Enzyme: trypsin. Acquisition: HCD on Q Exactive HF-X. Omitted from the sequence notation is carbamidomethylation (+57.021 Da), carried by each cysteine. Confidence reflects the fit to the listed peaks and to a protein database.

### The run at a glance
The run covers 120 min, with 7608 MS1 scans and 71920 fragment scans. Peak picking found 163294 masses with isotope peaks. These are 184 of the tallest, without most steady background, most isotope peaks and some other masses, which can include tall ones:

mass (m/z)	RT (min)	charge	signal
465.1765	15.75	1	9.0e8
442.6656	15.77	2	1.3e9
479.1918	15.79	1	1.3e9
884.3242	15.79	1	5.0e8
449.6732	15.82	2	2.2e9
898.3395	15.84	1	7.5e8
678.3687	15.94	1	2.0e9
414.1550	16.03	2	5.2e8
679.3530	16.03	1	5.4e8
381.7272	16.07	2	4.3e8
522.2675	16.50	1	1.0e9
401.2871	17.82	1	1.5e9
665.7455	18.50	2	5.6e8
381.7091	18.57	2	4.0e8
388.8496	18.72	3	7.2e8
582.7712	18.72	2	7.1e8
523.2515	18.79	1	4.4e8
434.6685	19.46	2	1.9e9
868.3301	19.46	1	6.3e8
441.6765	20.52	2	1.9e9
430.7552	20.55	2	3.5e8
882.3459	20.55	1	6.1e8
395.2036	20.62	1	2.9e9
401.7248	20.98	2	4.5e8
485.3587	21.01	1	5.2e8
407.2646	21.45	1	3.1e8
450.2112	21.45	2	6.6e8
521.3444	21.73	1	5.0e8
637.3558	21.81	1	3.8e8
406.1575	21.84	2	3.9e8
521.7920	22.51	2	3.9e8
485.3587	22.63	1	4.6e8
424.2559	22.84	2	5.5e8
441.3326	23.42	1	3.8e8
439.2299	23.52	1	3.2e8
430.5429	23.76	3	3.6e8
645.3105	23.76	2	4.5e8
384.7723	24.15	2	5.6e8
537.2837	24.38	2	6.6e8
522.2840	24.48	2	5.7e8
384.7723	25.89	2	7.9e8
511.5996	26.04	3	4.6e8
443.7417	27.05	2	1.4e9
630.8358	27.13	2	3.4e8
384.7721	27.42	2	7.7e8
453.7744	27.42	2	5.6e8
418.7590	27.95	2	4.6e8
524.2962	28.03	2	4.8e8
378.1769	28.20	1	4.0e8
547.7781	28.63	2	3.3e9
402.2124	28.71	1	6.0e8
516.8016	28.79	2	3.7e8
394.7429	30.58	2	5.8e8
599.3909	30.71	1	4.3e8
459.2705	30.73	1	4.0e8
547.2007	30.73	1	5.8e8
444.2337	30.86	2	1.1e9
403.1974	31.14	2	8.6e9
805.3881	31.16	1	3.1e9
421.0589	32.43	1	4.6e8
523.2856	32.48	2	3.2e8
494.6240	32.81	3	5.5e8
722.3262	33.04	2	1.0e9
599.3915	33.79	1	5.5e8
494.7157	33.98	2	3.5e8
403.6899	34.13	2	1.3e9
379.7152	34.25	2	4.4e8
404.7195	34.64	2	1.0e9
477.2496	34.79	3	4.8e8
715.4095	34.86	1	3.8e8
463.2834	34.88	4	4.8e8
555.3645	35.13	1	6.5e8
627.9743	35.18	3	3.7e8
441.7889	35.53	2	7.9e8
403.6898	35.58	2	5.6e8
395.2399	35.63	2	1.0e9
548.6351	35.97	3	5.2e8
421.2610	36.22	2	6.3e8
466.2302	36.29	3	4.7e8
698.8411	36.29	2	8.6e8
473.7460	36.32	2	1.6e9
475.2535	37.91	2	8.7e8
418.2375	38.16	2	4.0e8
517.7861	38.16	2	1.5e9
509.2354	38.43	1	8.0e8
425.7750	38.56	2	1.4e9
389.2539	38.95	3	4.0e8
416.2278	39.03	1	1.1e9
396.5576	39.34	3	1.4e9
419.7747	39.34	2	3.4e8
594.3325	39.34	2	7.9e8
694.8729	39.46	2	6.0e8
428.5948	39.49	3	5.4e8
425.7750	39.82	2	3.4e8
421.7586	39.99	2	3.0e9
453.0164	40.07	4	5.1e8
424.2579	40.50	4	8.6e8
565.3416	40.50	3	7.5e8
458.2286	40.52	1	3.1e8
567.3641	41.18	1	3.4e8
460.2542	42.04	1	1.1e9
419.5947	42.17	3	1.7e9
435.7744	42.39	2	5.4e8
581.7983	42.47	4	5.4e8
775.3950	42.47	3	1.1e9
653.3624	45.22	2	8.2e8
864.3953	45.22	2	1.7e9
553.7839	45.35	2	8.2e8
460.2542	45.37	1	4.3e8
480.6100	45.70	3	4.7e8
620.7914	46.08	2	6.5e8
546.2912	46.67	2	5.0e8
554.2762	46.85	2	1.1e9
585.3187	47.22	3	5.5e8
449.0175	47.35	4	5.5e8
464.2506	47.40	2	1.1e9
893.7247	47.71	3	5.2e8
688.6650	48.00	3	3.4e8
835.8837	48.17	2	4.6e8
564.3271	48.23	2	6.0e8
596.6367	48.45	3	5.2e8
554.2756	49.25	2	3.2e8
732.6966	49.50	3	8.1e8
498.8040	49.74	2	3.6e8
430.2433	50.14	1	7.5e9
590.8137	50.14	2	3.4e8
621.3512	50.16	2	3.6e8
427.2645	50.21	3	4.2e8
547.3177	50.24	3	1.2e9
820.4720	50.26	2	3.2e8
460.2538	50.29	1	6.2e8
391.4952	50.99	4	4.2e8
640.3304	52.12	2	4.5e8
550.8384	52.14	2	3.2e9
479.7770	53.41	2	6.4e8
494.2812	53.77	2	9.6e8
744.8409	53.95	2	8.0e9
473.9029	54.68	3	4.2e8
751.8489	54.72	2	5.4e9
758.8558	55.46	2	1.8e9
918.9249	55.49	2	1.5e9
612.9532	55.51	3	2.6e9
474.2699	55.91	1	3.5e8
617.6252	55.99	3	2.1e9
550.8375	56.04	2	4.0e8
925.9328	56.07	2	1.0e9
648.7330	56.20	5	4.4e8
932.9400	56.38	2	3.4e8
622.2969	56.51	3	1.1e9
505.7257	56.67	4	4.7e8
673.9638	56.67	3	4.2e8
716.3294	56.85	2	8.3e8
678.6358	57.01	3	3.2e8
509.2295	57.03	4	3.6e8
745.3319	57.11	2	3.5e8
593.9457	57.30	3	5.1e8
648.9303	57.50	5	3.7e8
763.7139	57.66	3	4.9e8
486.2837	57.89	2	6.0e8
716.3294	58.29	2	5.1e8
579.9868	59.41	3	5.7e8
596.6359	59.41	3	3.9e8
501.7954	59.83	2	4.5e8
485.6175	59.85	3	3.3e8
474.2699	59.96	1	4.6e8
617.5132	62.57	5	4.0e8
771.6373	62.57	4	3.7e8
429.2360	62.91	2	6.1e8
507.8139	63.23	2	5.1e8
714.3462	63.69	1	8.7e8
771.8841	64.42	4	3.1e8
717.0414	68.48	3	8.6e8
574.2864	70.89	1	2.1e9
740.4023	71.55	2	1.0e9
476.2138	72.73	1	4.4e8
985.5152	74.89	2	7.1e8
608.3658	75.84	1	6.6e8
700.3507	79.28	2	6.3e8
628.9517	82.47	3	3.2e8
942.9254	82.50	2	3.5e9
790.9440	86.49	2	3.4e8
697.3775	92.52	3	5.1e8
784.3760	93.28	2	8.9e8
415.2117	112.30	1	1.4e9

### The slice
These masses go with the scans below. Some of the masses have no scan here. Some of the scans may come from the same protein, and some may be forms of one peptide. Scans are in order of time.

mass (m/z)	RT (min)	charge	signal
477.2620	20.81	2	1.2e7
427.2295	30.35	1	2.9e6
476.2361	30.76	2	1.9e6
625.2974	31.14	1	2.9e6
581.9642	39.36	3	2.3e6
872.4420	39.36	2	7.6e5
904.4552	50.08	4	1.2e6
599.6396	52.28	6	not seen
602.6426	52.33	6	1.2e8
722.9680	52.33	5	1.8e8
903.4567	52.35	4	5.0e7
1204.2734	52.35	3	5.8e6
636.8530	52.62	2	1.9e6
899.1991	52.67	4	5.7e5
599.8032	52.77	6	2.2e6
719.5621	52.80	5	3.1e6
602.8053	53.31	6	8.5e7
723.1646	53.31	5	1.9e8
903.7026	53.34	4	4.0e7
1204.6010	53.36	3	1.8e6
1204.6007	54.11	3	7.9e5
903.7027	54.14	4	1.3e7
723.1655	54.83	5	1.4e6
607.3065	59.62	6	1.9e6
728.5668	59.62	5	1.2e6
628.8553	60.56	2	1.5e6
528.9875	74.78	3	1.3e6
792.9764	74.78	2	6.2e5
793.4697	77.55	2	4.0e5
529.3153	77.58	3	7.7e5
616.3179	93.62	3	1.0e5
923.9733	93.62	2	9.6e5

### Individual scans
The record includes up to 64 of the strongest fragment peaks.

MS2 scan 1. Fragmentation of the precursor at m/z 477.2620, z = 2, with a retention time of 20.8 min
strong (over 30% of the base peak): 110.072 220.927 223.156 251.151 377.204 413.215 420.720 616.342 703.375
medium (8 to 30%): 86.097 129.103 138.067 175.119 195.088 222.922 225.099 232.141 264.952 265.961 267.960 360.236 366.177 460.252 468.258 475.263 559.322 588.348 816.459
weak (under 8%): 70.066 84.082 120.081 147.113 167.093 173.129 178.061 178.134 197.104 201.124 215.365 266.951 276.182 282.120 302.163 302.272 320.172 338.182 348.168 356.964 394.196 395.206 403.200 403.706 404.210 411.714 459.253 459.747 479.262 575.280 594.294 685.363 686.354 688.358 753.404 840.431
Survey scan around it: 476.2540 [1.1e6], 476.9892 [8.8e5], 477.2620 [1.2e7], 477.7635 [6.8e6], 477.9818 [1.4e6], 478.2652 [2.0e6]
ID: ISHGVGVER (secure)
Fragment assignments: 86.097 = L/I immonium | 110.072 = H immonium | 167.093 = HG-CO internal | 173.129 = a2 | 175.119 = y1 | 195.088 = HG internal | 197.104 = SH-CO internal | 201.124 = b2 | 225.099 = SH internal | 282.120 = SHG internal | 320.172 = b3-H2O | 338.182 = b3 | 377.204 = y7^2 | 395.206 = b4 | 411.714 = y8-H2O^2 | 420.720 = y8^2 | 460.252 = y4 | 468.258 = parent-H2O^2 | 559.322 = y5 | 616.342 = y6 | 753.404 = y7 | 840.431 = y8

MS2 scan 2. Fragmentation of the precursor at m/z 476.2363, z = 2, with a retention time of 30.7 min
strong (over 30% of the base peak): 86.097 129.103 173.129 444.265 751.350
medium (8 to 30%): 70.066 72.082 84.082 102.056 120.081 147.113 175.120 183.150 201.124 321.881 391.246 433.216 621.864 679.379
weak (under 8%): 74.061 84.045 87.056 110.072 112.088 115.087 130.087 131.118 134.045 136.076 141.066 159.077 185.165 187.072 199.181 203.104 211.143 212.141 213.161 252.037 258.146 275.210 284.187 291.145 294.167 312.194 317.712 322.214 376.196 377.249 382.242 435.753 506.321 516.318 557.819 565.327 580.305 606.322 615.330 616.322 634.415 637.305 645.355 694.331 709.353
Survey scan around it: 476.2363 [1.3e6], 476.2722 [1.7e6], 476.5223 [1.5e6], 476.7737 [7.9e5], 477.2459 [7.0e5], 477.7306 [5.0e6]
ID: no reliable match

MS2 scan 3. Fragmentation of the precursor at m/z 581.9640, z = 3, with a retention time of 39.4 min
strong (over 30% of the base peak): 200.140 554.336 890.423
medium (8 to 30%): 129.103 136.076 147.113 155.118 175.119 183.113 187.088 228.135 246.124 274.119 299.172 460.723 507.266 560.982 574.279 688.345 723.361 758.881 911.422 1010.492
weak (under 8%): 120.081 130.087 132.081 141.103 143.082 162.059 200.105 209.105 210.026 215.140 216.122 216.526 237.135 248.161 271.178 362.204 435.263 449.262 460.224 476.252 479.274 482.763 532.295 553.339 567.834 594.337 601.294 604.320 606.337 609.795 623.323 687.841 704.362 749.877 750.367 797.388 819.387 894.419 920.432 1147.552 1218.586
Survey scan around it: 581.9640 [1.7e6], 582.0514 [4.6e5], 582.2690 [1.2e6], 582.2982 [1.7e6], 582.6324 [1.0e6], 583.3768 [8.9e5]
ID: NIAAGVAHVNSSFNNTK (secure)
Fragment assignments: 120.081 = F immonium | 129.103 = y1-H2O | 130.087 = y1-NH3 | 143.082 = AA internal | 147.113 = y1 | 200.105 = AAG internal | 200.140 = a2 | 209.105 = AH internal | 228.135 = b2 | 237.135 = HV internal | 248.161 = y2 | 271.178 = a3 | 299.172 = b3 | 362.204 = y3 | 476.252 = y4 | 574.279 = y10^2 | 609.795 = y11^2 | 687.841 = y13^2 | 688.345 = y13^2+i | 723.361 = y14^2 | 749.877 = y15-H2O^2 | 750.367 = y15-NH3^2 | 758.881 = y15^2 | 911.422 = y8 | 1010.492 = y9 | 1147.552 = y10 | 1218.586 = y11

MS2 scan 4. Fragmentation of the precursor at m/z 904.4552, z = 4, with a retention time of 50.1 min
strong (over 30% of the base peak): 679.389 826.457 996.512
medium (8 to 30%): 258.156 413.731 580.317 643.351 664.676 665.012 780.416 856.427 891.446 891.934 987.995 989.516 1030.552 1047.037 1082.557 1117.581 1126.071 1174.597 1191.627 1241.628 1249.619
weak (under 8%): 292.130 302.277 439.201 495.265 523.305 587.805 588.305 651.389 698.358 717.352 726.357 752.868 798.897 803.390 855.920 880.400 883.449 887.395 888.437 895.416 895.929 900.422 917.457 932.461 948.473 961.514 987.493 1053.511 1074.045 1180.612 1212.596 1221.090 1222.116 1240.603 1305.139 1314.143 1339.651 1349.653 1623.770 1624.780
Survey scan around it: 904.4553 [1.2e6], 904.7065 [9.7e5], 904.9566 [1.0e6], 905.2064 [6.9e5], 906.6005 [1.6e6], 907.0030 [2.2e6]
ID: RTPPAGVFYQGW[+3.9949]SATPIANGSLGHDIHHPRGDAK (probable)
Fragment assignments: 258.156 = b2 | 292.130 = YQ internal | 413.731 = b8^2 | 495.265 = b9^2 | 523.305 = b5 | 580.317 = b6 | 587.805 = b11^2 | 588.305 = b11^2+i | 643.351 = y6 | 651.389 = a7 | 664.676 = y19^3 | 665.012 = y19^3+i | 679.389 = b7 | 698.358 = y20^3 | 717.352 = b13-H2O^2 | 726.357 = b13^2 | 752.868 = b14-H2O^2 | 780.416 = y7 | 798.897 = y15^2 | 803.390 = b15-H2O^2 | 826.457 = b8 | 855.920 = y16^2 | 856.427 = y16^2+i | 891.446 = y17^2 | 917.457 = y8 | 987.493 = y19-H2O^2 | 987.995 = y19-NH3^2 | 989.516 = b9 | 996.512 = y19^2 | 1030.552 = y9 | 1047.037 = y20^2 | 1074.045 = y21-NH3^2 | 1082.557 = y21^2 | 1117.581 = b10 | 1126.071 = y22^2 | 1174.597 = b11 | 1212.596 = y23-NH3^2 | 1221.090 = y23^2 | 1240.603 = y24-H2O^2 | 1249.619 = y24^2 | 1305.139 = y25-NH3^2 | 1339.651 = y12 | 1349.653 = b26^2 | 1623.770 = b15 | 1624.780 = b15+i

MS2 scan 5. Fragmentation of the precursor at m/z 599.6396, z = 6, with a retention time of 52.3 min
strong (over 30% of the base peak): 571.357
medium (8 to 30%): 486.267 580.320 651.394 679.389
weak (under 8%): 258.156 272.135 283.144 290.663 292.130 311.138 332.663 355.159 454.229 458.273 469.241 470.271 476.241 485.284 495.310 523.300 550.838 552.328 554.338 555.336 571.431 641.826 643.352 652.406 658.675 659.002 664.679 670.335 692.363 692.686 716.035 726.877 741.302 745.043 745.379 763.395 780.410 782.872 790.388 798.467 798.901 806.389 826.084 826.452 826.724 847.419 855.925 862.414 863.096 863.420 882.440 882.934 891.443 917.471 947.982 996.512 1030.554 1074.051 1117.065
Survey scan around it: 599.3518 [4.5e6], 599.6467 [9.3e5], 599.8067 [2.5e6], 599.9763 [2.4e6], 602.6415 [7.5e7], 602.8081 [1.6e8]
Compared with scan 4, the neutral mass is about 22.00 Da lighter. The peaks in common include that scan's y7, y8, y9, y15^2, y16^2, y17^2, y19^2 and y19^3.
ID: RTPPAGVFYQGWSAT[-18.0106]PIANGSLGHDIHHPRGDAK (uncertain); RTPPAGVFYQGWS[-18.0106]ATPIANGSLGHDIHHPRGDAK (outside chance)
Localization is not certain.
Fragment assignments for the first candidate: 258.156 = b2 | 283.144 = FY-CO internal | 290.663 = b6^2 | 292.130 = YQ internal | 311.138 = FY internal | 523.300 = b5 | 552.328 = a6 | 580.320 = b6 | 641.826 = y11^2 | 643.352 = y6 | 651.394 = a7 | 664.679 = y19^3 | 670.335 = y12^2 | 679.389 = b7 | 692.363 = y20^3 | 716.035 = y21^3 | 726.877 = y13^2 | 745.043 = y22^3 | 745.379 = y22^3+i | 780.410 = y7 | 790.388 = y15-NH3^2 | 798.467 = a8 | 798.901 = y15^2 | 826.084 = y24^3 | 826.452 = b8 | 847.419 = y16-NH3^2 | 855.925 = y16^2 | 882.440 = y17-H2O^2 | 882.934 = y17-NH3^2 | 891.443 = y17^2 | 917.471 = y8 | 947.982 = y18^2 | 996.512 = y19^2 | 1030.554 = y9 | 1117.065 = y22^2

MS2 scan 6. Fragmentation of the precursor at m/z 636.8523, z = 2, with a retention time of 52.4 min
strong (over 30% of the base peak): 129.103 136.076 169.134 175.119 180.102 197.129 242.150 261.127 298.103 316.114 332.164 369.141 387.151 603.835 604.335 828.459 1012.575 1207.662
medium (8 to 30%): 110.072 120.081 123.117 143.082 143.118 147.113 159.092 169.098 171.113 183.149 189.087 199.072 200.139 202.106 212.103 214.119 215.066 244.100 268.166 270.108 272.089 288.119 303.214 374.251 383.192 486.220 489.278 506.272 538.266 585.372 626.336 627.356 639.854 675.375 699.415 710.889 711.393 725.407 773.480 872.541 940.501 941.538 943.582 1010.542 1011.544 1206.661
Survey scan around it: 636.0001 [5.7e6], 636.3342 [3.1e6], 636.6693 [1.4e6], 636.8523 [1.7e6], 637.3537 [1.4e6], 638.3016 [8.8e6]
ID: LM[+15.9949]AIENPTLVR (secure)
Fragment assignments: 175.119 = y1 | 197.129 = b2-CH4SO | 261.127 = b2 | 268.166 = b3-CH4SO | 332.164 = b3 | 585.372 = y5 | 699.415 = y6 | 828.459 = y7 | 941.538 = y8 | 1012.575 = y9

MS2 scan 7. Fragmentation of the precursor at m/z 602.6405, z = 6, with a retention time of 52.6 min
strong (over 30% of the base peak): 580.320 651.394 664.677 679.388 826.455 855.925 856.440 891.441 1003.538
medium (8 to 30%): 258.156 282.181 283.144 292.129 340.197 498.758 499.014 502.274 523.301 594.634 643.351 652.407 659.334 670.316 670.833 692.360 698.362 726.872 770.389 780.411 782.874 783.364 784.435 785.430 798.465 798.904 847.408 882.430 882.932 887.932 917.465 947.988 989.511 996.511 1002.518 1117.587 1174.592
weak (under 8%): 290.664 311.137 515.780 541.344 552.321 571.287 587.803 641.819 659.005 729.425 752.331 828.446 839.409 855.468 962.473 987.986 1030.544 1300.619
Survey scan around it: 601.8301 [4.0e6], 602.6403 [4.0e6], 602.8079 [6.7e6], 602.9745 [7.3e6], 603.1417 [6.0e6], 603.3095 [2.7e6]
Relative to scan 4, the neutral mass is about 3.99 Da lighter. Shared peaks include scan 4's y8, y9, y15^2, y16^2, y17^2, y19^2, y19^3 and y20^3.
ID: RTPPAGVFYQGWSATPIANGSLGHDIHHPRGDAK (secure)
Fragment assignments: 258.156 = b2 | 282.181 = PIA internal | 283.144 = FY-CO internal | 290.664 = b6^2 | 292.129 = YQ internal | 311.137 = FY internal | 340.197 = b7^2 | 515.780 = y9^2 | 523.301 = b5 | 552.321 = a6 | 580.320 = b6 | 587.803 = b11^2 | 594.634 = y17^3 | 641.819 = y11^2 | 643.351 = y6 | 651.394 = a7 | 664.677 = y19^3 | 679.388 = b7 | 698.362 = y20^3 | 726.872 = y13^2 | 770.389 = y14^2 | 780.411 = y7 | 798.465 = a8 | 798.904 = y15^2 | 826.455 = b8 | 847.408 = y16-NH3^2 | 855.925 = y16^2 | 882.430 = y17-H2O^2 | 882.932 = y17-NH3^2 | 891.441 = y17^2 | 917.465 = y8 | 947.988 = y18^2 | 987.986 = y19-NH3^2 | 989.511 = b9 | 996.511 = y19^2 | 1030.544 = y9 | 1117.587 = b10 | 1174.592 = b11

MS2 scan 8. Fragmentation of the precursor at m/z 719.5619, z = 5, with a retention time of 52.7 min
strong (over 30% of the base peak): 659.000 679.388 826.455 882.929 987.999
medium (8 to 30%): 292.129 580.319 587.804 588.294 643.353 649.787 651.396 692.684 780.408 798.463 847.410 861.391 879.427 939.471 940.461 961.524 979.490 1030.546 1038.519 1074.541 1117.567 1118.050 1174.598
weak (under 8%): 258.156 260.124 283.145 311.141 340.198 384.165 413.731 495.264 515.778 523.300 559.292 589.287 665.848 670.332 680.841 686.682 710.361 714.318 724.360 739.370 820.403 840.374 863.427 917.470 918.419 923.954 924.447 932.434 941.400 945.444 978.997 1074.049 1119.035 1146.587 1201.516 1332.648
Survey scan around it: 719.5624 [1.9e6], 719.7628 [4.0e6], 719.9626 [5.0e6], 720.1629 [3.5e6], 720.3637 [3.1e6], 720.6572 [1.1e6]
Compared with scan 7, the neutral mass is about 17.03 Da lighter. Shared peaks include scan 7's b10, b11, b11^2, y6, y7, y8, y9 and y9^2. Moved by the same mass, divided by the ion's charge: scan 7's y16^2 to 847.410, y17^2 to 882.929, y18^2 to 939.471, y19^2 to 987.999, y19^3 to 659.000.
ID: RTPPAGVFYQGWSATPIAN[-17.0265]GSLGHDIHHPRGDAK (favoured)
Fragment assignments: 258.156 = b2 | 260.124 = SAT internal | 283.145 = FY-CO internal | 292.129 = YQ internal | 311.141 = FY internal | 340.198 = b7^2 | 413.731 = b8^2 | 495.264 = b9^2 | 515.778 = y9^2 | 523.300 = b5 | 559.292 = b10^2 | 580.319 = b6 | 587.804 = b11^2 | 643.353 = y6 | 651.396 = a7 | 659.000 = y19^3 | 670.332 = y12^2 | 679.388 = b7 | 680.841 = b12^2 | 692.684 = y20^3 | 724.360 = b13^2 | 780.408 = y7 | 798.463 = a8 | 826.455 = b8 | 847.410 = y16^2 | 882.929 = y17^2 | 917.470 = y8 | 939.471 = y18^2 | 978.997 = y19-H2O^2 | 979.490 = y19-NH3^2 | 987.999 = y19^2 | 1030.546 = y9 | 1038.519 = y20^2 | 1074.049 = y21^2 | 1117.567 = b10 | 1174.598 = b11

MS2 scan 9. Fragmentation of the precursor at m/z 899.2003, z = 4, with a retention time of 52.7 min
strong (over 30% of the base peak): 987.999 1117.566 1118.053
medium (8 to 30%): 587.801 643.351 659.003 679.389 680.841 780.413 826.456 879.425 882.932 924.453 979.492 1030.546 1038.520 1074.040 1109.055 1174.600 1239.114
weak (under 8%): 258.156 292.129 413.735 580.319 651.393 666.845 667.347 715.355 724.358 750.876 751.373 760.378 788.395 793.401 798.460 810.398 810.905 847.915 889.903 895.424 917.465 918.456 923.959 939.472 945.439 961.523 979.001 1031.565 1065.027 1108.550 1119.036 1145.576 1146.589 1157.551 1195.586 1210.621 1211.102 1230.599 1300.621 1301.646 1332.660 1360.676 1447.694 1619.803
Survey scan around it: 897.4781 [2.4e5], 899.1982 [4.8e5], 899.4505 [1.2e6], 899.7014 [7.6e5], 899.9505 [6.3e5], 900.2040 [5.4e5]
Compared with scan 7, this peptide measures about 17.03 Da lighter. Shared peaks include scan 7's b8, b10, b11, b11^2, y6, y7, y8 and y9. Moved by the same mass, divided by the ion's charge: scan 7's y17^2 to 882.932, y18^2 to 939.472, y19^2 to 987.999, y19^3 to 659.003.
ID: RTPPAGVFYQGWSATPIAN[-17.0265]GSLGHDIHHPRGDAK (favoured)
Fragment assignments: 258.156 = b2 | 292.129 = YQ internal | 413.735 = b8^2 | 580.319 = b6 | 587.801 = b11^2 | 643.351 = y6 | 651.393 = a7 | 659.003 = y19^3 | 679.389 = b7 | 680.841 = b12^2 | 715.355 = b13-H2O^2 | 724.358 = b13^2 | 750.876 = b14-H2O^2 | 751.373 = b14-NH3^2 | 780.413 = y7 | 798.460 = a8 | 810.398 = b15^2 | 810.905 = b15^2+i | 826.456 = b8 | 882.932 = y17^2 | 917.465 = y8 | 939.472 = y18^2 | 979.001 = y19-H2O^2 | 979.492 = y19-NH3^2 | 987.999 = y19^2 | 1030.546 = y9 | 1038.520 = y20^2 | 1065.027 = y21-H2O^2 | 1074.040 = y21^2 | 1108.550 = y22-H2O^2 | 1109.055 = y22-NH3^2 | 1117.566 = b10 | 1145.576 = y10 | 1146.589 = y10+i | 1174.600 = b11 | 1230.599 = y24-NH3^2 | 1239.114 = y24^2 | 1360.676 = b12 | 1447.694 = b13 | 1619.803 = b15

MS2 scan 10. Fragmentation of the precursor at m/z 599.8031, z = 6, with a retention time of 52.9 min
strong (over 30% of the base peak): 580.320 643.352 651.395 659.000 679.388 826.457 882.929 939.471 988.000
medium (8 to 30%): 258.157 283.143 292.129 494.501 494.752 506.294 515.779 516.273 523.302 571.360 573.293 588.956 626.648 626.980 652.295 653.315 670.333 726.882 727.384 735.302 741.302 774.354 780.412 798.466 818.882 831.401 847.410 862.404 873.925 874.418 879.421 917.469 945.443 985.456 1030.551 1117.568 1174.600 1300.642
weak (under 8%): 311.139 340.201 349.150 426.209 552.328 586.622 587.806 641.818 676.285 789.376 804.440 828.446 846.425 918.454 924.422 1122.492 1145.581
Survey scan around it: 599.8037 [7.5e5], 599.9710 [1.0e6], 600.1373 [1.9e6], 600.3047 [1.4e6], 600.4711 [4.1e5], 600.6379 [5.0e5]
Against scan 7, this peptide measures about 17.02 Da lighter. The peaks in common include scan 7's b11^2, y6, y7, y8, y9, y9^2, y11^2 and y13^2. Moved by the same mass, divided by the ion's charge: that scan's y16^2 to 847.410, y17^2 to 882.929, y17^3 to 588.956, y18^2 to 939.471, y19^2 to 988.000.
ID: RTPPAGVFYQGWSATPIAN[-17.0265]GSLGHDIHHPRGDAK (favoured)
Fragment assignments: 258.157 = b2 | 283.143 = FY-CO internal | 292.129 = YQ internal | 311.139 = FY internal | 340.201 = b7^2 | 349.150 = YQG internal | 426.209 = PRGD internal | 515.779 = y9^2 | 523.302 = b5 | 552.328 = a6 | 573.293 = y10^2 | 580.320 = b6 | 587.806 = b11^2 | 588.956 = y17^3 | 626.648 = y18^3 | 626.980 = y18^3+i | 641.818 = y11^2 | 643.352 = y6 | 651.395 = a7 | 659.000 = y19^3 | 670.333 = y12^2 | 679.388 = b7 | 726.882 = y13^2 | 727.384 = y13^2+i | 780.412 = y7 | 798.466 = a8 | 826.457 = b8 | 847.410 = y16^2 | 873.925 = y17-H2O^2 | 874.418 = y17-NH3^2 | 882.929 = y17^2 | 917.469 = y8 | 939.471 = y18^2 | 988.000 = y19^2 | 1030.551 = y9 | 1145.581 = y10 | 1174.600 = b11

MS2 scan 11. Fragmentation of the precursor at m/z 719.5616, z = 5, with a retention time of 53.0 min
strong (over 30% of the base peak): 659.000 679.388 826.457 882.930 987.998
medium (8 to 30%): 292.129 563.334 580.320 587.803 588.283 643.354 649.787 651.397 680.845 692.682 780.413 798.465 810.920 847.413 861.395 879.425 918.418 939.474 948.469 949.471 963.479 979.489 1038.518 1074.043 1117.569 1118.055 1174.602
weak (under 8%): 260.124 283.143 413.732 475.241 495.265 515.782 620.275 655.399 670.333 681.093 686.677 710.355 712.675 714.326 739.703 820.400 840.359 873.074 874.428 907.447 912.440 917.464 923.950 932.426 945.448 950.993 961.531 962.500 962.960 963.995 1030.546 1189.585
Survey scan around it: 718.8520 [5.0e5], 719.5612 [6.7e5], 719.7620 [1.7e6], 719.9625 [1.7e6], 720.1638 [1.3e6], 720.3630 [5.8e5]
Compared with scan 7, this peptide measures about 17.03 Da lighter. Recurring here: scan 7's b10, b11, b11^2, y6, y7, y8, y9 and y9^2. Moved by the same mass, divided by the ion's charge: that scan's y16^2 to 847.413, y17^2 to 882.930, y18^2 to 939.474, y19^2 to 987.998, y19^3 to 659.000.
ID: RTPPAGVFYQGWSATPIAN[-17.0265]GSLGHDIHHPRGDAK (favoured)
Fragment assignments: 260.124 = SAT internal | 292.129 = YQ internal | 413.732 = b8^2 | 495.265 = b9^2 | 515.782 = y9^2 | 580.320 = b6 | 587.803 = b11^2 | 643.354 = y6 | 651.397 = a7 | 659.000 = y19^3 | 670.333 = y12^2 | 679.388 = b7 | 680.845 = b12^2 | 692.682 = y20^3 | 780.413 = y7 | 798.465 = a8 | 826.457 = b8 | 847.413 = y16^2 | 882.930 = y17^2 | 917.464 = y8 | 939.474 = y18^2 | 950.993 = b18^2 | 979.489 = y19-NH3^2 | 987.998 = y19^2 | 1030.546 = y9 | 1038.518 = y20^2 | 1074.043 = y21^2 | 1117.569 = b10 | 1174.602 = b11

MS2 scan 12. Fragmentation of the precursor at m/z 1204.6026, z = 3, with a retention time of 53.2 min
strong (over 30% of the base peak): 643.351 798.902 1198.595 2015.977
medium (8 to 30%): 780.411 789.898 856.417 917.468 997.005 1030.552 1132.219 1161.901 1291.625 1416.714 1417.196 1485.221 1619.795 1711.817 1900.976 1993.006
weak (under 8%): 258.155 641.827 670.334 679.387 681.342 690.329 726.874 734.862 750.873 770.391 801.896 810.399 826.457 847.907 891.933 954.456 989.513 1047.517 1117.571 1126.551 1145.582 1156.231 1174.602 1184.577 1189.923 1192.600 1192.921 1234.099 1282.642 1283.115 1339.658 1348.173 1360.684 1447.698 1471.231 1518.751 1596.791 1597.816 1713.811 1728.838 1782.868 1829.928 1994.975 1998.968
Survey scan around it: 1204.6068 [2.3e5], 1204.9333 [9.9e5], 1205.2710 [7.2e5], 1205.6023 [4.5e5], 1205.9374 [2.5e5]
Relative to scan 7, the neutral mass is about 0.99 Da heavier. Recurring here: that scan's y6, y7, y8, y9, y11^2, y13^2, y14^2 and y15^2. Moved by the same mass, divided by the ion's charge: that scan's y16^2 to 856.417, y17^2 to 891.933, y19^2 to 997.005.
ID: RTPPAGVFYQGWSATPIAN[+0.9840]GSLGHDIHHPRGDAK (secure)
Fragment assignments: 258.155 = b2 | 641.827 = y11^2 | 643.351 = y6 | 670.334 = y12^2 | 679.387 = b7 | 726.874 = y13^2 | 750.873 = b14-H2O^2 | 770.391 = y14^2 | 780.411 = y7 | 789.898 = y15-H2O^2 | 798.902 = y15^2 | 801.896 = b15-NH3^2 | 810.399 = b15^2 | 826.457 = b8 | 847.907 = y16-NH3^2 | 856.417 = y16^2 | 891.933 = y17^2 | 917.468 = y8 | 989.513 = b9 | 997.005 = y19^2 | 1030.552 = y9 | 1047.517 = y20^2 | 1117.571 = b10 | 1126.551 = y22^2 | 1145.582 = y10 | 1174.602 = b11 | 1198.595 = parent-H2O^3 | 1234.099 = b24^2 | 1282.642 = y11 | 1283.115 = b25-NH3^2 | 1291.625 = b25^2 | 1339.658 = y12 | 1348.173 = b26^2 | 1360.684 = b12 | 1416.714 = b27^2 | 1447.698 = b13 | 1485.221 = b28^2 | 1518.751 = b14 | 1596.791 = y15 | 1619.795 = b15 | 1711.817 = y16 | 1782.868 = y17 | 1829.928 = b17 | 1900.976 = b18 | 1993.006 = y19 | 1998.968 = b19-NH3 | 2015.977 = b19

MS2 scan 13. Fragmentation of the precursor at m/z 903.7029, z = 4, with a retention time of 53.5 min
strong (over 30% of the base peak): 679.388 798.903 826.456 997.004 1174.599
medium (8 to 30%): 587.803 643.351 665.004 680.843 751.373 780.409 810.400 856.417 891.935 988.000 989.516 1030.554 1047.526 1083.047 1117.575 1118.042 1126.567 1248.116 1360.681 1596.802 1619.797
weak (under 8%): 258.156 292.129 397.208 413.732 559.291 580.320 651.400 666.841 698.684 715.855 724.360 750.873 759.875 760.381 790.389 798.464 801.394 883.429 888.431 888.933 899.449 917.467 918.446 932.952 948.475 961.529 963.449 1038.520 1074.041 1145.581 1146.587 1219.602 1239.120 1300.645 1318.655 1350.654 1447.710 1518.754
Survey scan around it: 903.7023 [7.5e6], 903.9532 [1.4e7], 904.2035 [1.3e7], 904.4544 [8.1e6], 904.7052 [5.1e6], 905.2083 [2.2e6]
The same neutral mass as scan 12, at another charge and at about the same time. Recurring here: that scan's y10, y15, y15^2, y16^2, y17^2, y19^2, y20^2 and y22^2.
ID: RTPPAGVFYQGWSATPIAN[+0.9840]GSLGHDIHHPRGDAK (secure)
Fragment assignments: 258.156 = b2 | 292.129 = YQ internal | 397.208 = PIAN[+0.9840] internal | 413.732 = b8^2 | 559.291 = b10^2 | 580.320 = b6 | 587.803 = b11^2 | 643.351 = y6 | 665.004 = y19^3 | 679.388 = b7 | 680.843 = b12^2 | 698.684 = y20^3 | 724.360 = b13^2 | 750.873 = b14-H2O^2 | 751.373 = y22^3 | 759.875 = b14^2 | 760.381 = b14^2+i | 780.409 = y7 | 790.389 = y15-NH3^2 | 798.464 = a8 | 798.903 = y15^2 | 801.394 = b15-H2O^2 | 810.400 = b15^2 | 826.456 = b8 | 856.417 = y16^2 | 883.429 = y17-NH3^2 | 891.935 = y17^2 | 899.449 = parent-NH3^4 | 917.467 = y8 | 948.475 = y18^2 | 961.529 = a9 | 988.000 = y19-H2O^2 | 989.516 = b9 | 997.004 = y19^2 | 1030.554 = y9 | 1038.520 = y20-H2O^2 | 1047.526 = y20^2 | 1074.041 = y21-H2O^2 | 1083.047 = y21^2 | 1117.575 = b10 | 1118.042 = y22-NH3^2 | 1126.567 = y22^2 | 1145.581 = y10 | 1146.587 = y10+i | 1174.599 = b11 | 1219.602 = y23^2 | 1248.116 = y24^2 | 1360.681 = b12 | 1447.710 = b13 | 1518.754 = b14 | 1596.802 = y15 | 1619.797 = b15

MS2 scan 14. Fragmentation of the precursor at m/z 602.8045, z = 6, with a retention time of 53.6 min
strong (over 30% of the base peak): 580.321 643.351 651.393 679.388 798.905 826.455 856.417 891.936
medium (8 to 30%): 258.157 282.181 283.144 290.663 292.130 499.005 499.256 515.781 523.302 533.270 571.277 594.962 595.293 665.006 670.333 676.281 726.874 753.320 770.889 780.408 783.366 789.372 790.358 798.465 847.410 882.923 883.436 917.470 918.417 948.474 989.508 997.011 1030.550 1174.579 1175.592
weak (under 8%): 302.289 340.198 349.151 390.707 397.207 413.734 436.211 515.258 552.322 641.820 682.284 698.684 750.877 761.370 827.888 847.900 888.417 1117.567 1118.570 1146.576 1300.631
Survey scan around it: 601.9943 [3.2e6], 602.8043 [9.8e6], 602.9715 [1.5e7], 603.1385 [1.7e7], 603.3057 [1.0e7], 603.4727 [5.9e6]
Same neutral mass as scan 13, in a different charge state and at about the same time. Recurring here: scan 13's y9, y15^2, y16^2, y17^2, y18^2, y19^2, y19^3 and y20^3.
ID: RTPPAGVFYQGWSATPIAN[+0.9840]GSLGHDIHHPRGDAK (secure)
Fragment assignments: 258.157 = b2 | 282.181 = PIA internal | 290.663 = b6^2 | 292.130 = YQ internal | 340.198 = b7^2 | 349.151 = YQG internal | 390.707 = y7^2 | 397.207 = PIAN[+0.9840] internal | 413.734 = b8^2 | 515.781 = y9^2 | 523.302 = b5 | 552.322 = a6 | 571.277 = y16^3 | 580.321 = b6 | 594.962 = y17^3 | 595.293 = y17^3+i | 641.820 = y11^2 | 643.351 = y6 | 651.393 = a7 | 665.006 = y19^3 | 670.333 = y12^2 | 679.388 = b7 | 698.684 = y20^3 | 726.874 = y13^2 | 750.877 = b14-H2O^2 | 780.408 = y7 | 798.465 = a8 | 798.905 = y15^2 | 826.455 = b8 | 847.410 = y16-H2O^2 | 847.900 = y16-NH3^2 | 856.417 = y16^2 | 882.923 = y17-H2O^2 | 891.936 = y17^2 | 917.470 = y8 | 948.474 = y18^2 | 989.508 = b9 | 997.011 = y19^2 | 1030.550 = y9 | 1117.567 = b10 | 1118.570 = b10+i | 1174.579 = b11 | 1175.592 = b11+i

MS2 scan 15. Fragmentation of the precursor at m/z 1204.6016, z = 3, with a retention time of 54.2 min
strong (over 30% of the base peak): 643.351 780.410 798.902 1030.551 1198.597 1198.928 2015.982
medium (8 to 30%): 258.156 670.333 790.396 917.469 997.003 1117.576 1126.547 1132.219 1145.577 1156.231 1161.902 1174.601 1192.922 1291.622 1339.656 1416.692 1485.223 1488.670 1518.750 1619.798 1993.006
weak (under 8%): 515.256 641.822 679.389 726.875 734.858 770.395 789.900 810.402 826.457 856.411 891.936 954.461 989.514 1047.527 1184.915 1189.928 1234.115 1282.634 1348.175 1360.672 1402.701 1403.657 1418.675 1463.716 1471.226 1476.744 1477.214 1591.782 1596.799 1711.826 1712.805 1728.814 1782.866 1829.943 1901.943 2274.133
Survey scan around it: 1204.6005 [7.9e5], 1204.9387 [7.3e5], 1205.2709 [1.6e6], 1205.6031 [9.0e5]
Same neutral mass as scan 14, in a different charge state. The peaks in common include scan 14's y9, y11^2, y12^2, y13^2, y15^2, y16^2, y17^2 and y19^2.
ID: RTPPAGVFYQGWSATPIAN[+0.9840]GSLGHDIHHPRGDAK (secure)
Fragment assignments: 258.156 = b2 | 641.822 = y11^2 | 643.351 = y6 | 670.333 = y12^2 | 679.389 = b7 | 726.875 = y13^2 | 770.395 = y14^2 | 780.410 = y7 | 789.900 = y15-H2O^2 | 790.396 = y15-NH3^2 | 798.902 = y15^2 | 810.402 = b15^2 | 826.457 = b8 | 856.411 = y16^2 | 891.936 = y17^2 | 917.469 = y8 | 989.514 = b9 | 997.003 = y19^2 | 1030.551 = y9 | 1047.527 = y20^2 | 1117.576 = b10 | 1126.547 = y22^2 | 1145.577 = y10 | 1174.601 = b11 | 1198.597 = parent-H2O^3 | 1198.928 = parent-NH3^3 | 1234.115 = b24^2 | 1282.634 = y11 | 1291.622 = b25^2 | 1339.656 = y12 | 1348.175 = b26^2 | 1360.672 = b12 | 1416.692 = b27^2 | 1485.223 = b28^2 | 1518.750 = b14 | 1596.799 = y15 | 1619.798 = b15 | 1711.826 = y16 | 1782.866 = y17 | 1829.943 = b17 | 1993.006 = y19 | 2015.982 = b19

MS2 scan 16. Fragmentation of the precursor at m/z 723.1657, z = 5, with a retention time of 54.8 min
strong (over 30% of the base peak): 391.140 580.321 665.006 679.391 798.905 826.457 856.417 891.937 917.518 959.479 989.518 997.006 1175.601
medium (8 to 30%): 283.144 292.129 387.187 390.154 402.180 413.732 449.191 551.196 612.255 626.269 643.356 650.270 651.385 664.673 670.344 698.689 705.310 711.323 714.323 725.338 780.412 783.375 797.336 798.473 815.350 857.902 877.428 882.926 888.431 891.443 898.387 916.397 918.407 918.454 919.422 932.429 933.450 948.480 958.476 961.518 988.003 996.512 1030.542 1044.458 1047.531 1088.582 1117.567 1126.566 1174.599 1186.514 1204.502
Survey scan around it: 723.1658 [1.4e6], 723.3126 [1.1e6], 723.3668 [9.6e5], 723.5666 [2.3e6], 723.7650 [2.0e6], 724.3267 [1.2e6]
Same neutral mass as scan 12, in a different charge state, but 2 min later. Recurring here: that scan's y6, y7, y15^2, y16^2, y17^2, y19^2, y20^2 and y22^2.
ID: RTPPAGVFYQGWSATPIAN[+0.9840]GSLGHDIHHPRGDAK (secure)
Fragment assignments: 292.129 = YQ internal | 402.180 = GWSA internal | 413.732 = b8^2 | 580.321 = b6 | 643.356 = y6 | 665.006 = y19^3 | 679.391 = b7 | 698.689 = y20^3 | 780.412 = y7 | 798.905 = y15^2 | 826.457 = b8 | 856.417 = y16^2 | 882.926 = y17-H2O^2 | 891.937 = y17^2 | 948.480 = y18^2 | 988.003 = y19-H2O^2 | 989.518 = b9 | 997.006 = y19^2 | 1047.531 = y20^2 | 1126.566 = y22^2 | 1174.599 = b11 | 1175.601 = b11+i

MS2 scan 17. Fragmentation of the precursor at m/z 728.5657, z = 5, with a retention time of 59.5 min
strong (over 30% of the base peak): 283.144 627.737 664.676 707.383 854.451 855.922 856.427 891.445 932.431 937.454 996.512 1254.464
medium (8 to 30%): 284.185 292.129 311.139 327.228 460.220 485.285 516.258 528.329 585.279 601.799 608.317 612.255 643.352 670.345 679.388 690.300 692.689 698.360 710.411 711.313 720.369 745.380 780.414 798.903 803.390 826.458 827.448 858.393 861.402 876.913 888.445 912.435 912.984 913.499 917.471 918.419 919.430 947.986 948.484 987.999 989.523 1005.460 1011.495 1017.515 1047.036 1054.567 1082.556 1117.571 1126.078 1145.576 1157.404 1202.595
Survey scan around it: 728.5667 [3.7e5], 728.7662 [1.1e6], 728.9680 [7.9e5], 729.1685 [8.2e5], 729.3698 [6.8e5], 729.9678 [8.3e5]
Relative to scan 7, this peptide measures about 27.99 Da heavier. Shared peaks include that scan's y8, y15^2, y16^2, y17^2, y18^2, y19^2, y19^3 and y20^3. Shifted by that mass: that scan's b6 to 608.317, b7 to 707.383, b8 to 854.451, b9 to 1017.515, b10 to 1145.576.
ID: [+27.9949]-RTPPAGVFYQGWSATPIANGSLGHDIHHPRGDAK (favoured)
Fragment assignments: 283.144 = FY-CO internal | 292.129 = YQ internal | 311.139 = FY internal | 601.799 = b11^2 | 608.317 = b6 | 643.352 = y6 | 664.676 = y19^3 | 679.388 = a7 | 698.360 = y20^3 | 707.383 = b7 | 780.414 = y7 | 798.903 = y15^2 | 826.458 = a8 | 854.451 = b8 | 855.922 = y16^2 | 856.427 = y16^2+i | 891.445 = y17^2 | 917.471 = y8 | 947.986 = y18^2 | 948.484 = y18^2+i | 987.999 = y19-NH3^2 | 989.523 = a9 | 996.512 = y19^2 | 1017.515 = b9 | 1047.036 = y20^2 | 1082.556 = y21^2 | 1126.078 = y22^2 | 1145.576 = b10 | 1202.595 = b11

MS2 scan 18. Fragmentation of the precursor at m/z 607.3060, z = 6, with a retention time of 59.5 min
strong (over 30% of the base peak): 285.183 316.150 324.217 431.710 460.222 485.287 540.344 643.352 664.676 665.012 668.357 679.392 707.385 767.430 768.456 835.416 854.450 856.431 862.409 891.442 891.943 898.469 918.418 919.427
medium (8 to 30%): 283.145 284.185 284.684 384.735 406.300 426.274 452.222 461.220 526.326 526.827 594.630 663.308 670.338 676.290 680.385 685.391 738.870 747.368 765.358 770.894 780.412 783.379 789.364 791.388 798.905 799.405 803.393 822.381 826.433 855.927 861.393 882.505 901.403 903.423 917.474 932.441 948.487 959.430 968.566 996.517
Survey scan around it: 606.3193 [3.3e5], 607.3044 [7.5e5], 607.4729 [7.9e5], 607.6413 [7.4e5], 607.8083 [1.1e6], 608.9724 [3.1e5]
ID: [+27.9949]-RTPPAGVFYQGWSATPIANGSLGHDIHHPRGDAK (outside chance)
Fragment assignments: 316.150 = y3-NH3 | 594.630 = y17^3 | 643.352 = y6 | 664.676 = y19^3 | 665.012 = y19^3+i | 670.338 = y12^2 | 679.392 = a7 | 707.385 = b7 | 765.358 = b14-NH3^2 | 780.412 = y7 | 798.905 = y15^2 | 799.405 = y15^2+i | 854.450 = b8 | 855.927 = y16^2 | 856.431 = y16^2+i | 891.442 = y17^2 | 891.943 = y17^2+i | 917.474 = y8 | 996.517 = y19^2

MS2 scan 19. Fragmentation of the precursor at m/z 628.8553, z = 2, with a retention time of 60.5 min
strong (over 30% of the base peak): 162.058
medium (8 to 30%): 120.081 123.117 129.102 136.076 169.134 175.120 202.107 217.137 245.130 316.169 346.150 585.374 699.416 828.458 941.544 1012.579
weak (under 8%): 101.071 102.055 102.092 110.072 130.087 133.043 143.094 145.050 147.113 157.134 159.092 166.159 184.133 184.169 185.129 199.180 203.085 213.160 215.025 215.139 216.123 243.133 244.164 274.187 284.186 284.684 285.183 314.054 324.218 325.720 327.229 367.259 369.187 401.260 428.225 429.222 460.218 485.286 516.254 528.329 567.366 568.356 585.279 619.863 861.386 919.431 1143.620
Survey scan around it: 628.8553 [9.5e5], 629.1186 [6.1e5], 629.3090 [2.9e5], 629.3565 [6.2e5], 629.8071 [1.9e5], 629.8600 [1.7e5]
Relative to scan 6, the neutral mass is about 15.99 Da lighter. The peaks in common include that scan's y1, y5, y6, y7, y8 and y9. Moved by the same mass: scan 6's b2 to 245.130, b3 to 316.169.
ID: LMAIENPTLVR (secure)
Fragment assignments: 102.055 = E immonium | 175.120 = y1 | 217.137 = a2 | 245.130 = b2 | 274.187 = y2 | 284.186 = y5-H2O^2 | 316.169 = b3 | 567.366 = y5-H2O | 585.374 = y5 | 699.416 = y6 | 828.458 = y7 | 941.544 = y8 | 1012.579 = y9 | 1143.620 = y10

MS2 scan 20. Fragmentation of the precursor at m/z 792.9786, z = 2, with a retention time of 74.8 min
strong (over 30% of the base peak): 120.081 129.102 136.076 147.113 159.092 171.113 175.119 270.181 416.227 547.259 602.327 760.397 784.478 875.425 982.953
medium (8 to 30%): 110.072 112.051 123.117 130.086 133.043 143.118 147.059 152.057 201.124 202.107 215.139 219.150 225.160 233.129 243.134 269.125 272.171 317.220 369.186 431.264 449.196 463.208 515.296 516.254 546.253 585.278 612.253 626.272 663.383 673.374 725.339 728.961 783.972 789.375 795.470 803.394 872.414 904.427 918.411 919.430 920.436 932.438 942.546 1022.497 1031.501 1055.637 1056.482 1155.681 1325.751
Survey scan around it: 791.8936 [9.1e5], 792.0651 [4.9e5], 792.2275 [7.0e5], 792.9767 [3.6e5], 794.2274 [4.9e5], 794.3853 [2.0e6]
ID: ERIPVSIFLVNGIK (secure)
Fragment assignments: 120.081 = F immonium | 129.102 = y1-H2O | 130.086 = y1-NH3 | 147.113 = y1 | 269.125 = b2-NH3 | 317.220 = y3 | 431.264 = y4 | 663.383 = b12^2 | 783.972 = parent-H2O^2 | 784.478 = parent-NH3^2 | 795.470 = b7 | 942.546 = b8 | 1055.637 = b9 | 1325.751 = b12

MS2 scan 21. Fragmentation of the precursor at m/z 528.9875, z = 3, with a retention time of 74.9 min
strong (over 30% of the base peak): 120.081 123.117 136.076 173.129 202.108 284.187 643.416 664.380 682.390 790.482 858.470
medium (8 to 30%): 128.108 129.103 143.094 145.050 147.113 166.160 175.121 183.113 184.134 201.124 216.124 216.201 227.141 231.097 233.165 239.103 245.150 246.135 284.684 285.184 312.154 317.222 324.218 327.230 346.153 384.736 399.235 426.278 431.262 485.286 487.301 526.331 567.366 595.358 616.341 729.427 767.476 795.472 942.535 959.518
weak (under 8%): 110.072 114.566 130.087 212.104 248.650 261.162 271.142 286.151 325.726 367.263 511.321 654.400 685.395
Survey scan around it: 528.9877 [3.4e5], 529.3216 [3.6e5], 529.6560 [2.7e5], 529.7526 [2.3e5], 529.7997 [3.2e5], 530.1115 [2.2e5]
Same neutral mass as scan 20, in a different charge state and at about the same time. Recurring here: that scan's b7, b8, y1, y3 and y4.
ID: ERIPVSIFLVNGIK (secure)
Fragment assignments: 120.081 = F immonium | 129.103 = y1-H2O | 130.087 = y1-NH3 | 147.113 = y1 | 248.650 = b4^2 | 271.142 = VNG internal | 286.151 = b2 | 317.222 = y3 | 399.235 = b3 | 431.262 = y4 | 567.366 = a5 | 595.358 = b5 | 643.416 = y6 | 664.380 = b6-H2O | 682.390 = b6 | 767.476 = a7 | 790.482 = y7 | 795.472 = b7 | 942.535 = b8

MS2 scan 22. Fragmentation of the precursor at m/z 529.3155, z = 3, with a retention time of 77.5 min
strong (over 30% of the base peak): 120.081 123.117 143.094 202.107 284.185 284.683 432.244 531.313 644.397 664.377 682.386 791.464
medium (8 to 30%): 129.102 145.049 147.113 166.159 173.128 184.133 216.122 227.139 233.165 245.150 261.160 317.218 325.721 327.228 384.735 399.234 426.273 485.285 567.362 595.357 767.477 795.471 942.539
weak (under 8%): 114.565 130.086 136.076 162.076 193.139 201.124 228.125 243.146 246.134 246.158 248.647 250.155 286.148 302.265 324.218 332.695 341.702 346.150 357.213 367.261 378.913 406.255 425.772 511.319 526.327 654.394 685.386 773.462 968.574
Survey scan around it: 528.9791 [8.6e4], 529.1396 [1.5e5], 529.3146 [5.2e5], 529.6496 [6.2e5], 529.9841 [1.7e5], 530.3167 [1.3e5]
Against scan 20, the neutral mass is about 0.98 Da heavier. The peaks in common include that scan's b7, b8, y1 and y3. Moved by the same mass: scan 20's y4 to 432.244.
ID: ERIPVSIFLVN[+0.9840]GIK (secure)
Fragment assignments: 120.081 = F immonium | 129.102 = y1-H2O | 130.086 = y1-NH3 | 147.113 = y1 | 248.647 = b4^2 | 286.148 = b2 | 317.218 = y3 | 332.695 = b6-H2O^2 | 341.702 = b6^2 | 399.234 = b3 | 432.244 = y4 | 531.313 = y5 | 567.362 = a5 | 595.357 = b5 | 644.397 = y6 | 654.394 = a6 | 664.377 = b6-H2O | 682.386 = b6 | 767.477 = a7 | 791.464 = y7 | 795.471 = b7 | 942.539 = b8

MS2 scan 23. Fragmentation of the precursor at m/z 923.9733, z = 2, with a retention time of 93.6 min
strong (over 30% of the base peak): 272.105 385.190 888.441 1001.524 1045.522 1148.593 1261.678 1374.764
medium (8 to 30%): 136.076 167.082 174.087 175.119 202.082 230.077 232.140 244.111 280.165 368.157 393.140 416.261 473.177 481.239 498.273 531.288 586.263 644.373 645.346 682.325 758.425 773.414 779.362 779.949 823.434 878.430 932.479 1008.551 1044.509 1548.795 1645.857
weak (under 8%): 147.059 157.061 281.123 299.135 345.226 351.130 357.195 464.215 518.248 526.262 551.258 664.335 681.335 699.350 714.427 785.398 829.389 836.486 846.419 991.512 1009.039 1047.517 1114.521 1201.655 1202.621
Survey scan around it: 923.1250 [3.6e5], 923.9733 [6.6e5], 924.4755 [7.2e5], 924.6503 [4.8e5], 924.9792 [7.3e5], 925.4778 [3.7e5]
ID: QSPCIIFIDEIDAVGR[+14.0157] (probable)
Fragment assignments: 345.226 = y3 | 416.261 = y4 | 473.177 = b4 | 531.288 = y5 | 586.263 = b5 | 644.373 = y6 | 681.335 = b6-H2O | 682.325 = b6-NH3 | 699.350 = b6 | 773.414 = y7 | 829.389 = b7-NH3 | 846.419 = b7 | 888.441 = y8 | 1001.524 = y9 | 1148.593 = y10 | 1261.678 = y11 | 1374.764 = y12

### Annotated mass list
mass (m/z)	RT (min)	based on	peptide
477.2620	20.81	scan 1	ISHGVGVER
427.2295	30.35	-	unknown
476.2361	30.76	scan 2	unknown
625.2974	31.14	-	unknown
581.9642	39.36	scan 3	NIAAGVAHVNSSFNNTK
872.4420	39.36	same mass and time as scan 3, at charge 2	NIAAGVAHVNSSFNNTK
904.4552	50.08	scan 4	RTPPAGVFYQGW[+3.9949]SATPIANGSLGHDIHHPRGDAK
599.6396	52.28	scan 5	RTPPAGVFYQGWSAT[-18.0106]PIANGSLGHDIHHPRGDAK (site uncertain)
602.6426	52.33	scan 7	RTPPAGVFYQGWSATPIANGSLGHDIHHPRGDAK
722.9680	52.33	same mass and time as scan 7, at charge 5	RTPPAGVFYQGWSATPIANGSLGHDIHHPRGDAK
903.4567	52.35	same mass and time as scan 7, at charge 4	RTPPAGVFYQGWSATPIANGSLGHDIHHPRGDAK
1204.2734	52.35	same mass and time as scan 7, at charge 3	RTPPAGVFYQGWSATPIANGSLGHDIHHPRGDAK
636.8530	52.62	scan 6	LM[+15.9949]AIENPTLVR
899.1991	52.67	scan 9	RTPPAGVFYQGWSATPIAN[-17.0265]GSLGHDIHHPRGDAK (uncertain)
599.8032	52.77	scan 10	RTPPAGVFYQGWSATPIAN[-17.0265]GSLGHDIHHPRGDAK (uncertain)
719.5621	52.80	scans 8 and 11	RTPPAGVFYQGWSATPIAN[-17.0265]GSLGHDIHHPRGDAK (uncertain)
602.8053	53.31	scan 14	RTPPAGVFYQGWSATPIAN[+0.9840]GSLGHDIHHPRGDAK
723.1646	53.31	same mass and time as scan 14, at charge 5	RTPPAGVFYQGWSATPIAN[+0.9840]GSLGHDIHHPRGDAK
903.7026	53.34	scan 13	RTPPAGVFYQGWSATPIAN[+0.9840]GSLGHDIHHPRGDAK
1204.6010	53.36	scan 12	RTPPAGVFYQGWSATPIAN[+0.9840]GSLGHDIHHPRGDAK
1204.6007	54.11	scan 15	RTPPAGVFYQGWSATPIAN[+0.9840]GSLGHDIHHPRGDAK
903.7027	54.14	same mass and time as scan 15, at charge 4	RTPPAGVFYQGWSATPIAN[+0.9840]GSLGHDIHHPRGDAK
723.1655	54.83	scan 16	RTPPAGVFYQGWSATPIAN[+0.9840]GSLGHDIHHPRGDAK
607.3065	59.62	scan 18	[+27.9949]-RTPPAGVFYQGWSATPIANGSLGHDIHHPRGDAK (only a guess)
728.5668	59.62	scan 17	[+27.9949]-RTPPAGVFYQGWSATPIANGSLGHDIHHPRGDAK (uncertain)
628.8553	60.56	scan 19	LMAIENPTLVR
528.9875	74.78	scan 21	ERIPVSIFLVNGIK
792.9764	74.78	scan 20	ERIPVSIFLVNGIK
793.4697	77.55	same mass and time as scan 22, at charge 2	ERIPVSIFLVN[+0.9840]GIK
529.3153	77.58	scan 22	ERIPVSIFLVN[+0.9840]GIK
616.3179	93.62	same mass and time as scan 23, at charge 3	QSPCIIFIDEIDAVGR[+14.0157]
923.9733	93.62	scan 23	QSPCIIFIDEIDAVGR[+14.0157]